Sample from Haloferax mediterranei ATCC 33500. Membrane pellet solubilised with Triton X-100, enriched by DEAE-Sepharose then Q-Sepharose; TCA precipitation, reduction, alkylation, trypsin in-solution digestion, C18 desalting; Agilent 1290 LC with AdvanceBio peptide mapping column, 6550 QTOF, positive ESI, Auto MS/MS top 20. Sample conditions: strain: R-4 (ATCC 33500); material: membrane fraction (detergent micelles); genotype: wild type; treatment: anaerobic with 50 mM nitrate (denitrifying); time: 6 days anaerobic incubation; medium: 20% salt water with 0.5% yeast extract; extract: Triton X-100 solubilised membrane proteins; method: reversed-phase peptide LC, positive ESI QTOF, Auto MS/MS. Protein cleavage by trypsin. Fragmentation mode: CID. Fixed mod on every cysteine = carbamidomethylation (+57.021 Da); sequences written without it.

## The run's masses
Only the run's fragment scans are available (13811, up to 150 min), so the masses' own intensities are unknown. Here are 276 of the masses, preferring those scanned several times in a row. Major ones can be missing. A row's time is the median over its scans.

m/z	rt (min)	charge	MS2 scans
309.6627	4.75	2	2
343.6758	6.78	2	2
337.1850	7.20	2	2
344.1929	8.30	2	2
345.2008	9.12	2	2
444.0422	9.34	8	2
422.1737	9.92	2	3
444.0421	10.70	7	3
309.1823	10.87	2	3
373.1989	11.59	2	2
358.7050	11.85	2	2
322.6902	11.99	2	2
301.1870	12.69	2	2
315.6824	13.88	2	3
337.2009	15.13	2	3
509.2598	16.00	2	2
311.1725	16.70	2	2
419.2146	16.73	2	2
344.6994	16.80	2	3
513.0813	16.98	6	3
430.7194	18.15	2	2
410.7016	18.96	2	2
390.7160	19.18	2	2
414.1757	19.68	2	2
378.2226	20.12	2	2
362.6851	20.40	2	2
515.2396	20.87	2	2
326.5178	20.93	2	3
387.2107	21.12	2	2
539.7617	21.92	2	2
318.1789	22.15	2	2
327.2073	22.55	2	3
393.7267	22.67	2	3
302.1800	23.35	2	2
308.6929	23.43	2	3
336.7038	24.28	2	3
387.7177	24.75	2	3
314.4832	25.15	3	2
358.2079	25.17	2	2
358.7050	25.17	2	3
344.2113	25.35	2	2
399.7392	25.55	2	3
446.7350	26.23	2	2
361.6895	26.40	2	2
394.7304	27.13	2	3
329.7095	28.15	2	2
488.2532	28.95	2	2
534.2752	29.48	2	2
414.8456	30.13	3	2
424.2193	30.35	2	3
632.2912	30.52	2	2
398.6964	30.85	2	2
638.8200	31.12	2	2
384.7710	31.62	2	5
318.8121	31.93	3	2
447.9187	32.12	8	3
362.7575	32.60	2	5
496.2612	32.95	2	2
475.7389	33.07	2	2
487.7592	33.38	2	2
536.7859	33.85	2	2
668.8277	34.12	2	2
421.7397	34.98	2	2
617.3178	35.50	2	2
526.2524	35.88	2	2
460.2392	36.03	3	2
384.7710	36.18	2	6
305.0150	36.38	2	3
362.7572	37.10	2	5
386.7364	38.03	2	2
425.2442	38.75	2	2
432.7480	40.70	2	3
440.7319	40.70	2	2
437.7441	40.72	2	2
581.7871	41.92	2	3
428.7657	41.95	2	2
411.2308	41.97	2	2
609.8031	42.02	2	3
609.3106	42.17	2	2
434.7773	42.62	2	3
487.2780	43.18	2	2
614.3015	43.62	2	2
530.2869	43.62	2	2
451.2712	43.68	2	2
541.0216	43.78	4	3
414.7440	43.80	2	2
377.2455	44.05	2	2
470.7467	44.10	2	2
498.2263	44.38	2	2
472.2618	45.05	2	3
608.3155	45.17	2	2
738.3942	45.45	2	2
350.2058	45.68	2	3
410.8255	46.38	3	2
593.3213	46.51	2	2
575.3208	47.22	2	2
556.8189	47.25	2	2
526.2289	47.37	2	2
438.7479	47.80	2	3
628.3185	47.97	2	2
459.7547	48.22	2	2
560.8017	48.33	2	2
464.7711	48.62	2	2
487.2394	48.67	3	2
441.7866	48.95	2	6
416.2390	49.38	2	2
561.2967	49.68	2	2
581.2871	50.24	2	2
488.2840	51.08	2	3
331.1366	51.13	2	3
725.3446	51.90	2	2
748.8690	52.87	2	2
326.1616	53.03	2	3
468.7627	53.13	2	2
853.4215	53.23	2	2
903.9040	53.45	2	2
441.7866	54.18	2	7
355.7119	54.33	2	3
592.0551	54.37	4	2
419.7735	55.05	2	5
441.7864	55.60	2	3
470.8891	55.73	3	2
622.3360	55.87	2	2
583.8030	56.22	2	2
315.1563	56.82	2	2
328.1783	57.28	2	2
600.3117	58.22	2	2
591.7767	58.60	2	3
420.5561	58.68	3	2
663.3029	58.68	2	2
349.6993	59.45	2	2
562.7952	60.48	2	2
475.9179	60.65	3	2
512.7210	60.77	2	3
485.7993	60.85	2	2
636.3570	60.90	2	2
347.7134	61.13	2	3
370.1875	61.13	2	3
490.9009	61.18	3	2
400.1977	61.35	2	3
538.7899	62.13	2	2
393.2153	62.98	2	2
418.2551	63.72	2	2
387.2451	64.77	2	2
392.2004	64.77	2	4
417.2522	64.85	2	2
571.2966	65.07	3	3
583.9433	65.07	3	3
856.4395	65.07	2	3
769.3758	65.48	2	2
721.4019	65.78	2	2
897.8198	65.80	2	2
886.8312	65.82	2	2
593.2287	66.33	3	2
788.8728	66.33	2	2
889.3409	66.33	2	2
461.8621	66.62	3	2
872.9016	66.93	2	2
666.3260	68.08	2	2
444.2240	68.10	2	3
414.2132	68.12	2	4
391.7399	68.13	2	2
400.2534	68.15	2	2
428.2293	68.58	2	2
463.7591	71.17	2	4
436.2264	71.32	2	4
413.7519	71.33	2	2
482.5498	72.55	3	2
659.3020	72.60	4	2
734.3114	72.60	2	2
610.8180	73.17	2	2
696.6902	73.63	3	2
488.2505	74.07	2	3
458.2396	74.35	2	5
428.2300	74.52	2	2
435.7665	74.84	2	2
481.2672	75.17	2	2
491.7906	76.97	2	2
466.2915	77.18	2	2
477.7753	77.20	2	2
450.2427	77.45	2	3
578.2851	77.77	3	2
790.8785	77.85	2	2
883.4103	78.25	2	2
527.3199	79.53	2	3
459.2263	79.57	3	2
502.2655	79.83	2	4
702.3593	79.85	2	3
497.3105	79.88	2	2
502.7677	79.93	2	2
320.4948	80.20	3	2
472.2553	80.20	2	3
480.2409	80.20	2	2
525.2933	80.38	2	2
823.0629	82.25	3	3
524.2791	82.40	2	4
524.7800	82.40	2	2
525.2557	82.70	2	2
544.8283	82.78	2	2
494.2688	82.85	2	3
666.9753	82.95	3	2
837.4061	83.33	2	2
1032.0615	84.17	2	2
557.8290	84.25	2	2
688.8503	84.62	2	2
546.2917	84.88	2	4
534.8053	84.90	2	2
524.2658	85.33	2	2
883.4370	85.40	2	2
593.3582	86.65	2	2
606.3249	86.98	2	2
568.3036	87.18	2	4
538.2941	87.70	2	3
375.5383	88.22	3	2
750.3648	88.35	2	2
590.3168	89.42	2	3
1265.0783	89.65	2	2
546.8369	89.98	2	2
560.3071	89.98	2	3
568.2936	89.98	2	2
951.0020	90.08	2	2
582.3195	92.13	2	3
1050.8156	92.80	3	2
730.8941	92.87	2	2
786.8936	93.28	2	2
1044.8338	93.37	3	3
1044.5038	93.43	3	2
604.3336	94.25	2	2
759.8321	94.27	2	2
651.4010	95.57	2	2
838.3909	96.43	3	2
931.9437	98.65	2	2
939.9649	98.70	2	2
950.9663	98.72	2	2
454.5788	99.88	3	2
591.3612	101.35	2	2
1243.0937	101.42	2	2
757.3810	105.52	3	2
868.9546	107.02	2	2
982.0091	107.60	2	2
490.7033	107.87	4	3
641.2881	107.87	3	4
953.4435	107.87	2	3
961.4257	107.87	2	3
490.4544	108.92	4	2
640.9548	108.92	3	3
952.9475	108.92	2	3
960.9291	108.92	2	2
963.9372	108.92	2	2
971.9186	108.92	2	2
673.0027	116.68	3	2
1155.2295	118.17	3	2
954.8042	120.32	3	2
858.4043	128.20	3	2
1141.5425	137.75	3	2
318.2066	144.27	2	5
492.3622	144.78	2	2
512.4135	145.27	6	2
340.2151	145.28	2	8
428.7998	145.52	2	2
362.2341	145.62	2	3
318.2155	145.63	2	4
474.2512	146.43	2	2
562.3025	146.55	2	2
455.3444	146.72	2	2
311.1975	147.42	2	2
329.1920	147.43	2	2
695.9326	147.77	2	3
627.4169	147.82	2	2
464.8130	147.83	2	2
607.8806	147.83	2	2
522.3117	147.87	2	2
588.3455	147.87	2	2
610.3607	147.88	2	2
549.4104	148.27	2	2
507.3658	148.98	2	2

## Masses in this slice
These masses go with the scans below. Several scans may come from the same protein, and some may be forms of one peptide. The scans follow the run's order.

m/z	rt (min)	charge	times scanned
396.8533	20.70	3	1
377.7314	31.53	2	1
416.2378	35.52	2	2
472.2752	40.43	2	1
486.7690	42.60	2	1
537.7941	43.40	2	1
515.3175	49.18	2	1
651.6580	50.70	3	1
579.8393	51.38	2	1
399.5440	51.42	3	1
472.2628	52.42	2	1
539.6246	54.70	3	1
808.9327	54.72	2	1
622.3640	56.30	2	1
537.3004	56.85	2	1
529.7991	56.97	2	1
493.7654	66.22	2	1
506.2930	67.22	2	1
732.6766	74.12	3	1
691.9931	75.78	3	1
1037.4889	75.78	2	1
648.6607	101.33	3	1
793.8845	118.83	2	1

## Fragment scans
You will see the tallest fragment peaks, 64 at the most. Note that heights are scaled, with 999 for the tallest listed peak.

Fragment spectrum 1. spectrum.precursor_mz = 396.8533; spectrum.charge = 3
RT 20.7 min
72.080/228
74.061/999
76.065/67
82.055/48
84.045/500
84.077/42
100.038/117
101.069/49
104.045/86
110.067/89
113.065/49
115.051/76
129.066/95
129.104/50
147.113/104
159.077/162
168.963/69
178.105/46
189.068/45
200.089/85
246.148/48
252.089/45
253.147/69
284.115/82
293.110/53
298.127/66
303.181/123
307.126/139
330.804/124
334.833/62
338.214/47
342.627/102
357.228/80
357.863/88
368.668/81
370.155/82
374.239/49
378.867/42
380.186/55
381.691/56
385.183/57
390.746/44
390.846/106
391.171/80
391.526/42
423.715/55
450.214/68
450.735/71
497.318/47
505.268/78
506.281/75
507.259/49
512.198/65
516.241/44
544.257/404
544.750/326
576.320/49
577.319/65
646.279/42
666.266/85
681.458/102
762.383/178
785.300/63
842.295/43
First choice: TGMHGEAMQVK
ID confidence: 99%
Peak identities: 72.08 V immonium | 74.06 y1^2 | 84.05 E-H2O immonium | 129.10 y1-H2O | 147.11 y1 | 159.08 b2 | 253.15 y4^2 | 307.13 b6^2 | 374.24 y3 | 381.69 y7^2 | 390.85 prec-H2O^3 | 544.26 y10^2 | 576.32 y5 | 666.27 b7-H2O | 762.38 y7

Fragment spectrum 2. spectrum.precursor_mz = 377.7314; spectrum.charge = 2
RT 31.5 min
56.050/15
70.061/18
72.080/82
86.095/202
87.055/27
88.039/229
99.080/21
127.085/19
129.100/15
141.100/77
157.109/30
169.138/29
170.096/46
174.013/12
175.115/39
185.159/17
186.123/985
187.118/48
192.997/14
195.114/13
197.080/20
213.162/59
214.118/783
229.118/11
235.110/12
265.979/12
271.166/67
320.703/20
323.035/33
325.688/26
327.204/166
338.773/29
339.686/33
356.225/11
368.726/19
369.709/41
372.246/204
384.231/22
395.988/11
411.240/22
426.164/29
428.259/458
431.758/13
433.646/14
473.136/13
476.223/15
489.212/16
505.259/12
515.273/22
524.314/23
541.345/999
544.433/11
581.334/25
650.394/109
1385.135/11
First choice: NVLGPVR
ID confidence: 70%
Close rivals: anything else - 30%
Peak identities: 72.08 V immonium | 86.10 L/I immonium | 87.06 a1 | 157.11 y1-H2O | 186.12 a2 | 214.12 b2 | 327.20 b3 | 368.73 prec-H2O^2 | 384.23 b4 | 411.24 y4-NH3 | 428.26 y4 | 524.31 y5-NH3 | 541.35 y5

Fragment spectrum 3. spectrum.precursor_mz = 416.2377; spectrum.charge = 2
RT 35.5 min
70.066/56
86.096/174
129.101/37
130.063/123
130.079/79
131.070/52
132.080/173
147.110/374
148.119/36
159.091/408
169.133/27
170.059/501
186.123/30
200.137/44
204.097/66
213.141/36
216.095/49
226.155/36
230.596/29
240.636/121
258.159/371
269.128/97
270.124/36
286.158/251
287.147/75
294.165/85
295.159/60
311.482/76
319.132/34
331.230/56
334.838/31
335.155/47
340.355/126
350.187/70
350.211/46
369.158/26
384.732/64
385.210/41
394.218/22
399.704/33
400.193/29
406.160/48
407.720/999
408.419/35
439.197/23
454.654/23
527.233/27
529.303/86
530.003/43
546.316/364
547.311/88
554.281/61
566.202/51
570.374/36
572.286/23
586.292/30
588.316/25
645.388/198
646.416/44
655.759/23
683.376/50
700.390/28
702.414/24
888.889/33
First choice: WVNTAIK
ID confidence: 95%
Peak identities: 86.10 L/I immonium | 129.10 y1-H2O | 147.11 y1 | 159.09 W immonium | 216.10 NT internal | 258.16 a2 | 286.16 b2 | 331.23 y3 | 400.19 b3 | 407.72 prec-NH3^2 | 529.30 y5-NH3 | 546.32 y5 | 554.28 b5-H2O | 572.29 b5 | 645.39 y6

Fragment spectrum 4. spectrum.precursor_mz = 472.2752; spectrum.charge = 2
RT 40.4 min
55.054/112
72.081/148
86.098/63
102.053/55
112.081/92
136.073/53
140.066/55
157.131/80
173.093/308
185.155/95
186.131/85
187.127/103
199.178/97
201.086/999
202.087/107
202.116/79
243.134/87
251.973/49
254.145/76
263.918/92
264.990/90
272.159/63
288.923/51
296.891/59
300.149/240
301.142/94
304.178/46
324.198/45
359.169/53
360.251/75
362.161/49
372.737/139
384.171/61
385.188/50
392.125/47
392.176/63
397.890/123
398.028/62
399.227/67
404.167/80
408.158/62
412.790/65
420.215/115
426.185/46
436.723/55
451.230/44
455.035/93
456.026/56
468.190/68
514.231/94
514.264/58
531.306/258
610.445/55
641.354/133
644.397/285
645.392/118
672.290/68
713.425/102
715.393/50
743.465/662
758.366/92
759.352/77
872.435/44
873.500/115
First choice: AEVIEVVGK
ID confidence: 95%
Peak identities: 72.08 V immonium | 86.10 L/I immonium | 102.05 E immonium | 173.09 a2 | 201.09 b2 | 243.13 IE internal | 272.16 a3 | 531.31 y5 | 641.35 b6 | 644.40 y6 | 743.47 y7

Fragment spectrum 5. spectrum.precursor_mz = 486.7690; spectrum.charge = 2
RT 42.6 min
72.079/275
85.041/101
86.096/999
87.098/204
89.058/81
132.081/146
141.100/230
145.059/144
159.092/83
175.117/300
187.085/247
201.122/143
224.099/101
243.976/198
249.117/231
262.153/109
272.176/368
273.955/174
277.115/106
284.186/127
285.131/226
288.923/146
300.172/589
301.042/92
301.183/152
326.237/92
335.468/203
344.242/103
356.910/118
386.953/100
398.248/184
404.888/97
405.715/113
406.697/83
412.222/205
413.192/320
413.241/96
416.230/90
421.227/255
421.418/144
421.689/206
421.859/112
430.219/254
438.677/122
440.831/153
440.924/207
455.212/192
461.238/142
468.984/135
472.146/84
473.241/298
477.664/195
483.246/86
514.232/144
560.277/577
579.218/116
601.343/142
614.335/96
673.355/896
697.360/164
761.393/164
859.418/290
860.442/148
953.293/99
First choice: IWISNPSR
ID confidence: 90%
Peak identities: 86.10 L/I immonium | 87.10 L/I immonium isotope | 159.09 W immonium | 175.12 y1 | 262.15 y2 | 272.18 a2 | 300.17 b2 | 421.23 y7-H2O^2 | 430.22 y7^2 | 473.24 y4 | 560.28 y5 | 614.34 b5 | 673.36 y6

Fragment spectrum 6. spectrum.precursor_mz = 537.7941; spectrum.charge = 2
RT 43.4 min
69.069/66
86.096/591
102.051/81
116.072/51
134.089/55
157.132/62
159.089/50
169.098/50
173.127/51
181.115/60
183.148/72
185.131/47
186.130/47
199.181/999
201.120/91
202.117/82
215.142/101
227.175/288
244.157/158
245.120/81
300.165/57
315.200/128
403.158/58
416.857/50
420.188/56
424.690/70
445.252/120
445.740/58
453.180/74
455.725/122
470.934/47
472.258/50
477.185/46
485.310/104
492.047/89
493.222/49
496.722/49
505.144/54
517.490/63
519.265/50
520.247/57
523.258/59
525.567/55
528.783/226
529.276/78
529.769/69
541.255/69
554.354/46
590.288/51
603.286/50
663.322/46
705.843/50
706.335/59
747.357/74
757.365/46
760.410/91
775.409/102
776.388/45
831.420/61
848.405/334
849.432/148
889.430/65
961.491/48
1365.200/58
First choice: LITDM(+15.99)GLAPK
ID confidence: 99%
Peak identities: 86.10 L/I immonium | 169.10 AP internal | 199.18 a2 | 227.18 b2 | 315.20 y3 | 472.26 y9-H2O^2 | 485.31 y5 | 528.78 prec-H2O^2 | 529.28 prec-NH3^2 | 590.29 b5 | 747.36 y7 | 831.42 b8 | 848.41 y8 | 961.49 y9

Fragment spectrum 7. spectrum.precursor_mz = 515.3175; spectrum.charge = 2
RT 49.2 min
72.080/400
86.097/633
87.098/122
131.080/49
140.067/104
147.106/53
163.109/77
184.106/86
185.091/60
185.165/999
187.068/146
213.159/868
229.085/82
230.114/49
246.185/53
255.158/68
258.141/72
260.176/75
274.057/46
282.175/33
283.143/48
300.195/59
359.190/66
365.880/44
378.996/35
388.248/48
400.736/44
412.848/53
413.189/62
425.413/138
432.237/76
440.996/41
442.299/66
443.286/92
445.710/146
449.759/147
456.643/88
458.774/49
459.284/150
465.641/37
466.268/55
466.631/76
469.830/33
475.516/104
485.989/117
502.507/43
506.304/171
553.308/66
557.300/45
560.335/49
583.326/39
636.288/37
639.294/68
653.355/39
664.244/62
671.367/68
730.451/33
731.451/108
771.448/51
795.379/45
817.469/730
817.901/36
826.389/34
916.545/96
First choice: IVSGLTAGALK
ID confidence: 99%
Peak identities: 72.08 V immonium | 86.10 L/I immonium | 185.17 a2 | 213.16 b2 | 230.11 TAG internal | 258.14 SGL internal | 282.18 b3-H2O | 300.20 b3 | 359.19 SGLT internal | 388.25 y4 | 400.74 y9-NH3^2 | 458.77 y10^2 | 459.28 y5 | 506.30 prec-H2O^2 | 560.34 y6 | 730.45 y8 | 817.47 y9 | 916.55 y10

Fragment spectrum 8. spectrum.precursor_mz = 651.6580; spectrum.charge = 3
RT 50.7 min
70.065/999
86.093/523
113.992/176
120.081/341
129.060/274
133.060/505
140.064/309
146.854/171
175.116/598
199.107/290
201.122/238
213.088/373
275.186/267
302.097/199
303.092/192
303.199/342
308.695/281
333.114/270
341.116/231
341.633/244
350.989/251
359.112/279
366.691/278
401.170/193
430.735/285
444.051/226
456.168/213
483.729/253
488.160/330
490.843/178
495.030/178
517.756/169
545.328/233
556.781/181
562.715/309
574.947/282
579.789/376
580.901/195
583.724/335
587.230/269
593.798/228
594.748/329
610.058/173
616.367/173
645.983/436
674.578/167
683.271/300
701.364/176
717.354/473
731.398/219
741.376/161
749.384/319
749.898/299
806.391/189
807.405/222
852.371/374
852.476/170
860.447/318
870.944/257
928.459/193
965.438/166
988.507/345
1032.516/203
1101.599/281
First choice: PDENPEIGLGAEDAEIKR
ID confidence: 99%
Peak identities: 70.07 P immonium | 86.09 L/I immonium | 175.12 y1 | 213.09 b2 | 308.70 y5^2 | 430.74 y7^2 | 456.17 b4 | 616.37 y5 | 645.98 prec-NH3^3 | 731.40 y6 | 852.37 b8 | 860.45 y7 | 870.94 y16^2 | 928.46 y17^2 | 988.51 y9 | 1101.60 y10

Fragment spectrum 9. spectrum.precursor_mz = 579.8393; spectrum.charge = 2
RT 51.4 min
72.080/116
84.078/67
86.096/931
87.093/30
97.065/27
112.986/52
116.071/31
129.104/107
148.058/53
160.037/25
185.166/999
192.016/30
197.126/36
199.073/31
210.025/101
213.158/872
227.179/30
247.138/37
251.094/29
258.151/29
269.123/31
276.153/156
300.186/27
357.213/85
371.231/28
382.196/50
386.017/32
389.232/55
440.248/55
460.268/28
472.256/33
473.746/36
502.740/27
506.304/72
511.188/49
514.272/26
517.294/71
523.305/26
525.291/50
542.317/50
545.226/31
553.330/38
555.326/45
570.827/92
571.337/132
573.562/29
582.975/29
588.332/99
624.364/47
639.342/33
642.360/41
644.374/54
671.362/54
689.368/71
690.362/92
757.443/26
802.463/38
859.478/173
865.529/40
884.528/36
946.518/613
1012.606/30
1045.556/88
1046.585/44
Compared with scan 7, the neutral mass is about 129.04 Da heavier. Shared peaks include scan 7's b2. Shifted by that mass: scan 7's y4 to 517.29 (y5 here), y5 to 588.33 (y6 here), y6 to 689.37 (y7 here), y8 to 859.48 (y9 here), y9 to 946.52 (y10 here).
First choice: IVSGLTAGALKE
ID confidence: 99%
Peak identities: 72.08 V immonium | 86.10 L/I immonium | 148.06 y1 | 185.17 a2 | 213.16 b2 | 276.15 y2 | 300.19 b3 | 357.21 b4 | 371.23 y3-H2O | 389.23 y3 | 460.27 y4 | 506.30 b11^2 | 517.29 y5 | 523.31 y11^2 | 553.33 b6-H2O | 570.83 prec-H2O^2 | 571.34 b6 | 588.33 y6 | 624.36 b7-H2O | 671.36 y7-H2O | 689.37 y7 | 802.46 y8 | 859.48 y9 | 865.53 b10-H2O | 946.52 y10

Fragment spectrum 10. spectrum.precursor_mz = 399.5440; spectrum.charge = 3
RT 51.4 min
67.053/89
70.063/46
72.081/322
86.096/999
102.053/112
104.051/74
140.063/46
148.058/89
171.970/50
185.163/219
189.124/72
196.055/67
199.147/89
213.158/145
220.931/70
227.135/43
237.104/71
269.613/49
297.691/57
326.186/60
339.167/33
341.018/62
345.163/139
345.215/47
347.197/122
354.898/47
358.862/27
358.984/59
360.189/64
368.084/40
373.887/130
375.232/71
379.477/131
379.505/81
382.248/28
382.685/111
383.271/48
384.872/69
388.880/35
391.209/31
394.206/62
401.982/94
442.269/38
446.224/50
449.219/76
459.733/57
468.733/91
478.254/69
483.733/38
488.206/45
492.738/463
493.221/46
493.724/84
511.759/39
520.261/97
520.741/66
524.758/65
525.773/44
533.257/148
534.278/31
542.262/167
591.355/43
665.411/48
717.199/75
First choice: no confident match

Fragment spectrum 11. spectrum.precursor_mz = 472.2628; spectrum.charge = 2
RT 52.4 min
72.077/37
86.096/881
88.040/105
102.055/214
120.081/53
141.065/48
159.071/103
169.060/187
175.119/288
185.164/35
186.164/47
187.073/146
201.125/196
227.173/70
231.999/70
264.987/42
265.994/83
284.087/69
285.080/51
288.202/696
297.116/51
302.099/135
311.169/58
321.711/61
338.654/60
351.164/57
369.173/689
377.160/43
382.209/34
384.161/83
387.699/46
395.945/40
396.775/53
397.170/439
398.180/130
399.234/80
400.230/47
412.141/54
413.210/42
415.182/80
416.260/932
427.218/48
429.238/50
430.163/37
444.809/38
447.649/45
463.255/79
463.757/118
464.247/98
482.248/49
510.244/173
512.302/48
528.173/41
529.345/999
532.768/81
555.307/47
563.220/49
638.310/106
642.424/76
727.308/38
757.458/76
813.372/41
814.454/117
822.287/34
First choice: EGDILQLR
ID confidence: 99%
Peak identities: 86.10 L/I immonium | 88.04 D immonium | 102.06 a1 | 169.06 b2-H2O | 175.12 y1 | 187.07 b2 | 227.17 IL internal | 284.09 b3-H2O | 288.20 y2 | 302.10 b3 | 397.17 b4-H2O | 399.23 y3-NH3 | 415.18 b4 | 416.26 y3 | 463.26 prec-H2O^2 | 463.76 prec-NH3^2 | 529.35 y4 | 638.31 b6-H2O | 642.42 y5 | 757.46 y6

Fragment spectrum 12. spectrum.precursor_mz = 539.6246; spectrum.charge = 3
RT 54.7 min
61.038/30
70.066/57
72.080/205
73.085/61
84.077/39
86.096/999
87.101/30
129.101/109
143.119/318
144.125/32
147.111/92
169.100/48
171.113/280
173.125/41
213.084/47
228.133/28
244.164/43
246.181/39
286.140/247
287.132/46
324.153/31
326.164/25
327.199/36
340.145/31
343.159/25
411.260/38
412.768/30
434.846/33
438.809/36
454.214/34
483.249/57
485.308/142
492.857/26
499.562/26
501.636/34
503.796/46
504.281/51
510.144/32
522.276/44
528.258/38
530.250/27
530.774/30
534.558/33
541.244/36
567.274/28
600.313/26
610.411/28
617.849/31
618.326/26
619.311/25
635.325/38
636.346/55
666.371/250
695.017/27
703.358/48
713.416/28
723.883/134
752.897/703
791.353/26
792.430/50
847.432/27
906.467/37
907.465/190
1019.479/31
First choice: IGDPVEHGVIDPAAVK
ID confidence: 98%
Peak identities: 70.07 P immonium | 72.08 V immonium | 86.10 L/I immonium | 87.10 L/I immonium isotope | 129.10 y1-H2O | 143.12 a2 | 147.11 y1 | 171.11 b2 | 246.18 y2 | 286.14 b3 | 485.31 y5 | 617.85 y12^2 | 666.37 y13^2 | 713.42 y7 | 723.88 y14^2

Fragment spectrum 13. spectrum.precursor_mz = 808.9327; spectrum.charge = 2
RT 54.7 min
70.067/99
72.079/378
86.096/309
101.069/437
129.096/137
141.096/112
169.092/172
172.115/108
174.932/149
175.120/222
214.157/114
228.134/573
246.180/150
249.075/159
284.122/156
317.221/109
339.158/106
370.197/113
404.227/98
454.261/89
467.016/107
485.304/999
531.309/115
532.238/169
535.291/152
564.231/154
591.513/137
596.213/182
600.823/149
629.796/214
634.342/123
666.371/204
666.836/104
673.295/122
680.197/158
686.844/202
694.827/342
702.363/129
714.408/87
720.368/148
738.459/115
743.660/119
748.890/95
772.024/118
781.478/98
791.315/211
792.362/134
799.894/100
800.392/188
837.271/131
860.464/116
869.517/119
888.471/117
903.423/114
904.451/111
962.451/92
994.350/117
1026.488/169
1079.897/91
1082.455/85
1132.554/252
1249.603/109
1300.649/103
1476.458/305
The same neutral mass as scan 12, in a different charge state and at about the same time. Shared peaks include scan 12's y2, y5 and y13^2.
First choice: IGDPVEHGVIDPAAVK
ID confidence: 90%
Peak identities: 70.07 P immonium | 72.08 V immonium | 86.10 L/I immonium | 246.18 y2 | 284.12 DPA internal | 317.22 y3 | 485.30 y5 | 666.37 y13^2 | 869.52 y9 | 904.45 b9 | 1132.55 b11 | 1300.65 b13

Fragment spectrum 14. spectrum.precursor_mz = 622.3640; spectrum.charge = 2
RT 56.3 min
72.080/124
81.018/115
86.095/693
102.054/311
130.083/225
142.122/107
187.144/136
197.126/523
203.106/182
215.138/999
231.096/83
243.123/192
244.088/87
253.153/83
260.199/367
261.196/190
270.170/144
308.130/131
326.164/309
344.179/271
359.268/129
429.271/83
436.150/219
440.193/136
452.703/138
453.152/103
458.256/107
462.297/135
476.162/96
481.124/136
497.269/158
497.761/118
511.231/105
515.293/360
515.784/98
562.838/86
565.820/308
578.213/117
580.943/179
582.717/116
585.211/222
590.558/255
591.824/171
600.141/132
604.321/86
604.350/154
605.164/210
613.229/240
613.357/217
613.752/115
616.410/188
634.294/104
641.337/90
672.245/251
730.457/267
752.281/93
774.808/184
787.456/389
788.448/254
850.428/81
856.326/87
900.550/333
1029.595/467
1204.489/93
First choice: LTELGNSAVVLK
ID confidence: 99%
Peak identities: 72.08 V immonium | 86.10 L/I immonium | 102.05 E immonium | 187.14 a2 | 197.13 b2-H2O | 215.14 b2 | 231.10 TE internal | 260.20 y2 | 344.18 b3 | 359.27 y3 | 515.29 y10^2 | 565.82 y11^2 | 613.36 prec-H2O^2 | 616.41 y6 | 730.46 y7 | 787.46 y8 | 900.55 y9 | 1029.60 y10

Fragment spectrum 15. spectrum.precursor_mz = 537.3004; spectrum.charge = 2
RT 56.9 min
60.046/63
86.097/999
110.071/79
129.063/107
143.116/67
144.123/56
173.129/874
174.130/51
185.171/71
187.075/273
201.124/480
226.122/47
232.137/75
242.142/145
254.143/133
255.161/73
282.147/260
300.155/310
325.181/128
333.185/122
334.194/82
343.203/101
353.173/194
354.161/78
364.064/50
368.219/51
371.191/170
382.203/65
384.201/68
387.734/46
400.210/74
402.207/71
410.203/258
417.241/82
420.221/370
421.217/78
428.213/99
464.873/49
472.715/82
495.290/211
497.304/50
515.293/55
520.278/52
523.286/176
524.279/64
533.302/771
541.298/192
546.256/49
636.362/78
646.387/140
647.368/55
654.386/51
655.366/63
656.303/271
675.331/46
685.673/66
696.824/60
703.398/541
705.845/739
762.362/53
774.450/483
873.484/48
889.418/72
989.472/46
First choice: EGIAGIISTGR
ID confidence: 99%
Peak identities: 86.10 L/I immonium | 173.13 IS-CO internal | 174.13 IS-CO internal isotope | 187.08 b2 | 201.12 IS internal | 232.14 y2 | 282.15 b3-H2O | 300.16 b3 | 333.19 y3 | 343.20 y7-H2O^2 | 371.19 b4 | 387.73 y8^2 | 402.21 y4-H2O | 410.20 b5-H2O | 420.22 y4 | 428.21 b5 | 515.29 y5-H2O | 523.29 b6-H2O | 533.30 y5 | 541.30 b6 | 636.36 b7-H2O | 646.39 y6 | 654.39 b7 | 703.40 y7 | 774.45 y8

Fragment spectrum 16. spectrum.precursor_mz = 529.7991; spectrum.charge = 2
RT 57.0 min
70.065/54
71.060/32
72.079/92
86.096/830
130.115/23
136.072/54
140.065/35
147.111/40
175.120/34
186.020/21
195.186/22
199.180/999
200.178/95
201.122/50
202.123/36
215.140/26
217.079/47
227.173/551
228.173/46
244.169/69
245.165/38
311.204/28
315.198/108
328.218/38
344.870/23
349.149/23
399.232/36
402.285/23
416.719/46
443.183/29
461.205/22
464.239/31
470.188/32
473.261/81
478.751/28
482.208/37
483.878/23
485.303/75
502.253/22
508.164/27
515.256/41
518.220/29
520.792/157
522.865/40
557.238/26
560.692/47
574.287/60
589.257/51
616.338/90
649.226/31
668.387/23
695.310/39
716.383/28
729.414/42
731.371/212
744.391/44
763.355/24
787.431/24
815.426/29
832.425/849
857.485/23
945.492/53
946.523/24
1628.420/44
Against scan 6, the neutral mass is about 15.99 Da lighter. Recurring here: scan 6's b2, y3 and y5. Moved by the same mass: scan 6's b5 to 574.29, b8 to 815.43, y7 to 731.37, y8 to 832.43, y9 to 945.49.
First choice: LITDMGLAPK
ID confidence: 99%
Peak identities: 70.07 P immonium | 86.10 L/I immonium | 147.11 y1 | 199.18 a2 | 217.08 TD internal | 227.17 b2 | 244.17 y2 | 315.20 y3 | 328.22 b3 | 416.72 y8^2 | 461.21 ITDM internal | 464.24 y9-H2O^2 | 473.26 y9^2 | 485.30 y5 | 520.79 prec-H2O^2 | 574.29 b5 | 616.34 y6 | 731.37 y7 | 744.39 b7 | 787.43 a8 | 815.43 b8 | 832.43 y8 | 945.49 y9

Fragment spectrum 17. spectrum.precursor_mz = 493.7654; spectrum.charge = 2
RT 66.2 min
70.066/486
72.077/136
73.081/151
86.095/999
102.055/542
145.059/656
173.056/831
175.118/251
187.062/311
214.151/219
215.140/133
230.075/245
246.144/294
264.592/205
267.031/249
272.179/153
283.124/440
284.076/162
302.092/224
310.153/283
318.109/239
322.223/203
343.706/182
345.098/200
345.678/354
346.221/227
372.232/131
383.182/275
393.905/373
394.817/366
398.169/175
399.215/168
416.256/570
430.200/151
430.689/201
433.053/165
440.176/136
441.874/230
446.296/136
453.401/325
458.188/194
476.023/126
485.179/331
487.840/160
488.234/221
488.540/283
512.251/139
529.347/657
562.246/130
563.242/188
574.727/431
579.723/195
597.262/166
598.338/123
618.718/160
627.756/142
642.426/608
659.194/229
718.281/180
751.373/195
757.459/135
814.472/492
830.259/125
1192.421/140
Against scan 11, the neutral mass is about 43.01 Da heavier. Shared peaks include that scan's y1, y3, y4, y5 and y6. Moved by the same mass: scan 11's b2 to 230.08, b3 to 345.10, b4 to 458.19.
First choice: (+43.01)-EGDILQLR
ID confidence: 90%
Peak identities: 86.10 L/I immonium | 102.06 E immonium | 145.06 a1 | 173.06 b1 | 175.12 y1 | 230.08 b2 | 345.10 b3 | 416.26 y3 | 440.18 b4-H2O | 458.19 b4 | 529.35 y4 | 642.43 y5 | 757.46 y6 | 814.47 y7

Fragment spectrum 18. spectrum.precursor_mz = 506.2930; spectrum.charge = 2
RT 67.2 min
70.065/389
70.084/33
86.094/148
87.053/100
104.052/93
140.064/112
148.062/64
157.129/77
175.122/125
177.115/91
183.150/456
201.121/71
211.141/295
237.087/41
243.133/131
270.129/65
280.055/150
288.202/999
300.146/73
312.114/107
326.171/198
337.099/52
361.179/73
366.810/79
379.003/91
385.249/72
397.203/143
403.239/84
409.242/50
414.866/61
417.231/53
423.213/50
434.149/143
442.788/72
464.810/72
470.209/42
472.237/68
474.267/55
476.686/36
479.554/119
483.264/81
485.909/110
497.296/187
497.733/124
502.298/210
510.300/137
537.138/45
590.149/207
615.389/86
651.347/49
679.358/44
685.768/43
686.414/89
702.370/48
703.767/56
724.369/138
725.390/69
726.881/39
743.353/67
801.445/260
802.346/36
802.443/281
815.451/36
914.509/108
First choice: PIDALVDLR
ID confidence: 99%
Peak identities: 70.07 P immonium | 86.09 L/I immonium | 175.12 y1 | 183.15 a2 | 211.14 b2 | 288.20 y2 | 326.17 b3 | 397.20 b4 | 497.30 prec-H2O^2 | 502.30 y4 | 510.30 b5 | 615.39 y5 | 686.41 y6 | 801.45 y7

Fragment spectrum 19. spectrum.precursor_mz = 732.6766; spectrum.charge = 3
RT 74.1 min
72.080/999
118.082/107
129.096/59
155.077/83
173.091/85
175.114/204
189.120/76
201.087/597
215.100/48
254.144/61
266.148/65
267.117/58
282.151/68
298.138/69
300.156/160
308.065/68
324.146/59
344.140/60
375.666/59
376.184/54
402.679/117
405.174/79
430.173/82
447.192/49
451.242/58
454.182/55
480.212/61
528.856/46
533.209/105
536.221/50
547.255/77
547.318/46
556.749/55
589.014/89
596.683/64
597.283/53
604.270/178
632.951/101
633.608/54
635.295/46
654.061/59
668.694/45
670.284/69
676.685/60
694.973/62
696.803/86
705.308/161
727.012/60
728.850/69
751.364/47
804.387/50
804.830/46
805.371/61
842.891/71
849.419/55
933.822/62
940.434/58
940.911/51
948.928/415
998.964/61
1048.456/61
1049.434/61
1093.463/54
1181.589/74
First choice: EAVPDWHLTVEDVTAQDDR
ID confidence: 99%
Peak identities: 72.08 V immonium | 173.09 a2 | 201.09 b2 | 267.12 y4^2 | 300.16 b3 | 324.15 WH internal | 405.17 y3 | 536.22 PDWH internal | 604.27 y5 | 705.31 y6 | 727.01 prec-NH3^3 | 804.39 y7 | 842.89 y14^2 | 940.43 y16-NH3^2 | 948.93 y16^2 | 1048.46 y9

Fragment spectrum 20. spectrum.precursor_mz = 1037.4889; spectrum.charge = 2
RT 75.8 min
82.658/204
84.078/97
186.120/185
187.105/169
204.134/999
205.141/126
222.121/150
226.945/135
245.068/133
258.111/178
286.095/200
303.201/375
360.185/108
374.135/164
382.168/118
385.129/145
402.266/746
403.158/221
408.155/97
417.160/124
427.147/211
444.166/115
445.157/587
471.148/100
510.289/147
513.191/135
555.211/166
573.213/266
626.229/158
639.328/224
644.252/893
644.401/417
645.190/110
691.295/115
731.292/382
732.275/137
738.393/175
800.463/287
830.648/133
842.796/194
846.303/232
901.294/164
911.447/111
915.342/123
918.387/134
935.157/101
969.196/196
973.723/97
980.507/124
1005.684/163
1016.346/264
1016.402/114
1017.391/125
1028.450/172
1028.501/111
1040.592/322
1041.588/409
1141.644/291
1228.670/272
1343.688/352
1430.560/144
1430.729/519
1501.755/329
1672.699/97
First choice: (+42.01)-SADEQASDSTPAEVIEVVGK
ID confidence: 99%
Peak identities: 187.11 y2-NH3 | 204.13 y2 | 303.20 y3 | 402.27 y4 | 417.16 a4 | 427.15 b4-H2O | 445.16 b4 | 510.29 PAEVI internal | 555.21 b5-H2O | 573.21 b5 | 626.23 b6-H2O | 639.33 PAEVIE internal | 644.25 b6 | 644.40 y6 | 731.29 b7 | 846.30 b8 | 915.34 b9-H2O | 1028.50 prec-H2O^2 | 1040.59 y10 | 1041.59 y10 isotope | 1141.64 y11 | 1228.67 y12 | 1343.69 y13 | 1430.56 b14 | 1430.73 y14 | 1501.76 y15 | 1672.70 b16

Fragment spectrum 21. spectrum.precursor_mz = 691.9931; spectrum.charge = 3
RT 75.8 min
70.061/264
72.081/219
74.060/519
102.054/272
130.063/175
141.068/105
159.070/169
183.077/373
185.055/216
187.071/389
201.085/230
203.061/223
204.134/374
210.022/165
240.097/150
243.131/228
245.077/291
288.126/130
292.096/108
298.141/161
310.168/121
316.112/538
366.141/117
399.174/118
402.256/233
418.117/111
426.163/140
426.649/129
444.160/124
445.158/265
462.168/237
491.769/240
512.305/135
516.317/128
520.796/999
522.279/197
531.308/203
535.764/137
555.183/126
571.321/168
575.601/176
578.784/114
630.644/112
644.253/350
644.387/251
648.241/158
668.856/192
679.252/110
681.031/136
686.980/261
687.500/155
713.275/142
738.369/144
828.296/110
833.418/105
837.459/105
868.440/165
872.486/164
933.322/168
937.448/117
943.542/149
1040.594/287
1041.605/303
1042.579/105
The same neutral mass as scan 20, at another charge and at about the same time. Recurring here: that scan's b4, b6, y2, y6 and y10.
First choice: (+42.01)-SADEQASDSTPAEVIEVVGK
ID confidence: 90%
Peak identities: 72.08 V immonium | 74.06 y1^2 | 102.05 a1 | 183.08 b2-H2O | 187.07 AD internal | 201.09 b2 | 204.13 y2 | 243.13 IE internal | 245.08 DE internal | 298.14 PAE internal | 316.11 b3 | 445.16 b4 | 520.80 y10^2 | 531.31 y5 | 571.32 y11^2 | 644.25 b6 | 644.39 y6 | 713.28 b7-H2O | 828.30 b8-H2O | 933.32 b9 | 937.45 y18^2 | 943.54 y9 | 1040.59 y10 | 1041.61 y10 isotope

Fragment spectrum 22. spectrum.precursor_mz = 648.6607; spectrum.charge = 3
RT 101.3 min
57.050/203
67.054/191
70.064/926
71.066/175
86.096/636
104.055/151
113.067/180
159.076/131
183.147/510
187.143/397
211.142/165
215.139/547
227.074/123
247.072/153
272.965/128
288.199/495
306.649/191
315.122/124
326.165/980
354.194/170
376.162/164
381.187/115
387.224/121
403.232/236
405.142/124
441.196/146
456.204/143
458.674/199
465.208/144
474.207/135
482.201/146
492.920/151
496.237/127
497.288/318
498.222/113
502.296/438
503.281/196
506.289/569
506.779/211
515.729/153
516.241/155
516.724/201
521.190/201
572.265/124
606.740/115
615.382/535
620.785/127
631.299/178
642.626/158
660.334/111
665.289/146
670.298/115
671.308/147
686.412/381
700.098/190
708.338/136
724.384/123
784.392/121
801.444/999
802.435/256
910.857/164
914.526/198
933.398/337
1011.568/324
Relative to scan 18, the neutral mass is about 932.39 Da heavier. Shared peaks include that scan's y2, y4, y5, y6 and y7.
First choice: TLAENTGMDPIDALVDLR
ID confidence: 99%
Peak identities: 70.06 P immonium | 71.07 P immonium isotope | 86.10 L/I immonium | 104.06 M immonium | 159.08 TG internal | 183.15 PI-CO internal | 187.14 a2 | 211.14 PI internal | 215.14 b2 | 247.07 MD internal | 288.20 y2 | 403.23 y3 | 405.14 TGMD internal | 441.20 DPID internal | 497.29 y9-H2O^2 | 502.30 y4 | 506.29 y9^2 | 615.38 y5 | 670.30 b7-NH3 | 686.41 y6 | 801.44 y7 | 914.53 y8 | 933.40 b9 | 1011.57 y9

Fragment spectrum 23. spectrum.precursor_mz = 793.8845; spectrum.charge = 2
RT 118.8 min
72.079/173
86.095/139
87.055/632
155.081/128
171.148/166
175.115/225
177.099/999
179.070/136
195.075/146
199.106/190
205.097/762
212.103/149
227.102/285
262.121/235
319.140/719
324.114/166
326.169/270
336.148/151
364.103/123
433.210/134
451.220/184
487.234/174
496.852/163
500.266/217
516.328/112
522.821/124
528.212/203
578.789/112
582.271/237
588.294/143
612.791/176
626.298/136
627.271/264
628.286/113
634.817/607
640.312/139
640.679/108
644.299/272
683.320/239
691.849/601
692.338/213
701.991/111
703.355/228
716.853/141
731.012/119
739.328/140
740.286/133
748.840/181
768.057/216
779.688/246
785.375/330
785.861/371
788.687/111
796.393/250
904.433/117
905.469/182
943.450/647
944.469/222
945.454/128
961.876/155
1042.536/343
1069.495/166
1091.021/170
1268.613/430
First choice: GFNPEVFITMFER
ID confidence: 99%
Peak identities: 72.08 V immonium | 86.10 L/I immonium | 87.06 N immonium | 177.10 a2 | 199.11 PE-CO internal | 205.10 b2 | 212.10 NP internal | 227.10 PE internal | 319.14 b3 | 326.17 PEV internal | 528.21 b5-NH3 | 582.27 y4 | 626.30 b6-H2O | 627.27 b6-NH3 | 634.82 y10^2 | 644.30 b6 | 683.32 y5 | 691.85 y11^2 | 785.38 prec-NH3^2 | 796.39 y6 | 1042.54 y8 | 1268.61 y10

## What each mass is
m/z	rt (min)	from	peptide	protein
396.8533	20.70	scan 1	TGMHGEAMQVK	rps28E
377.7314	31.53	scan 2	NVLGPVR (uncertain)	rps28E, if the peptide is right
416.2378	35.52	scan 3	WVNTAIK	malFG-4
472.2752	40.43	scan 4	AEVIEVVGK	rps28E
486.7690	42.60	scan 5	IWISNPSR	mscS
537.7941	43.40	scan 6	LITDM(+15.99)GLAPK	malFG-4
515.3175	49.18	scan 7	IVSGLTAGALK	malFG-4
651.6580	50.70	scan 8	PDENPEIGLGAEDAEIKR	malFG-4
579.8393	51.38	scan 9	IVSGLTAGALKE	malFG-4
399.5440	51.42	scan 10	no label	-
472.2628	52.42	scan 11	EGDILQLR	rps28E
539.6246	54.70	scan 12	IGDPVEHGVIDPAAVK	Thermosome subunit (A0A4P8P7U9)
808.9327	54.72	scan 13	IGDPVEHGVIDPAAVK	Thermosome subunit (A0A4P8P7U9)
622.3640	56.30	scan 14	LTELGNSAVVLK	mscS
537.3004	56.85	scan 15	EGIAGIISTGR	Thermosome subunit (A0A4P8P7U9)
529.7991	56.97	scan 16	LITDMGLAPK	malFG-4
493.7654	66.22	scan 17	(+43.01)-EGDILQLR	rps28E
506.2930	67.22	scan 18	PIDALVDLR	Thermosome subunit (A0A4P8P7U9)
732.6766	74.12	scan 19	EAVPDWHLTVEDVTAQDDR	Ester cyclase (I3R869)
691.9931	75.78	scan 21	(+42.01)-SADEQASDSTPAEVIEVVGK	rps28E
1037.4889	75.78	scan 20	(+42.01)-SADEQASDSTPAEVIEVVGK	rps28E
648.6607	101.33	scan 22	TLAENTGMDPIDALVDLR	Thermosome subunit (A0A4P8P7U9)
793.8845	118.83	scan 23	GFNPEVFITMFER	malFG-4

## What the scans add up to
- Scans 1, 4, 11, 17, 20 and 21: 4 peptides of Small ribosomal subunit protein eS28 (rps28E, I3R866). These scans cover residues 2-32 and 55-62 of its 74 residues. Scan 2 may belong here too.
- Scans 3, 6, 7, 8, 9, 16 and 23: 6 peptides of Carbohydrate ABC transporter permease (malFG-4, I3R824). These scans cover residues 2-19, 25-31, 69-91 and 308-319 of its 319 residues.
- Scans 5 and 14: 2 peptides of Mechanosensitive ion channel (mscS, I3R3T0). These scans cover residues 232-243 and 246-253 of its 302 residues.
- Scans 12, 13, 15, 18 and 22: 4 peptides of Thermosome subunit (E6P09_06720, A0A4P8P7U9). These scans cover residues 444-461, 467-477 and 481-496 of its 520 residues.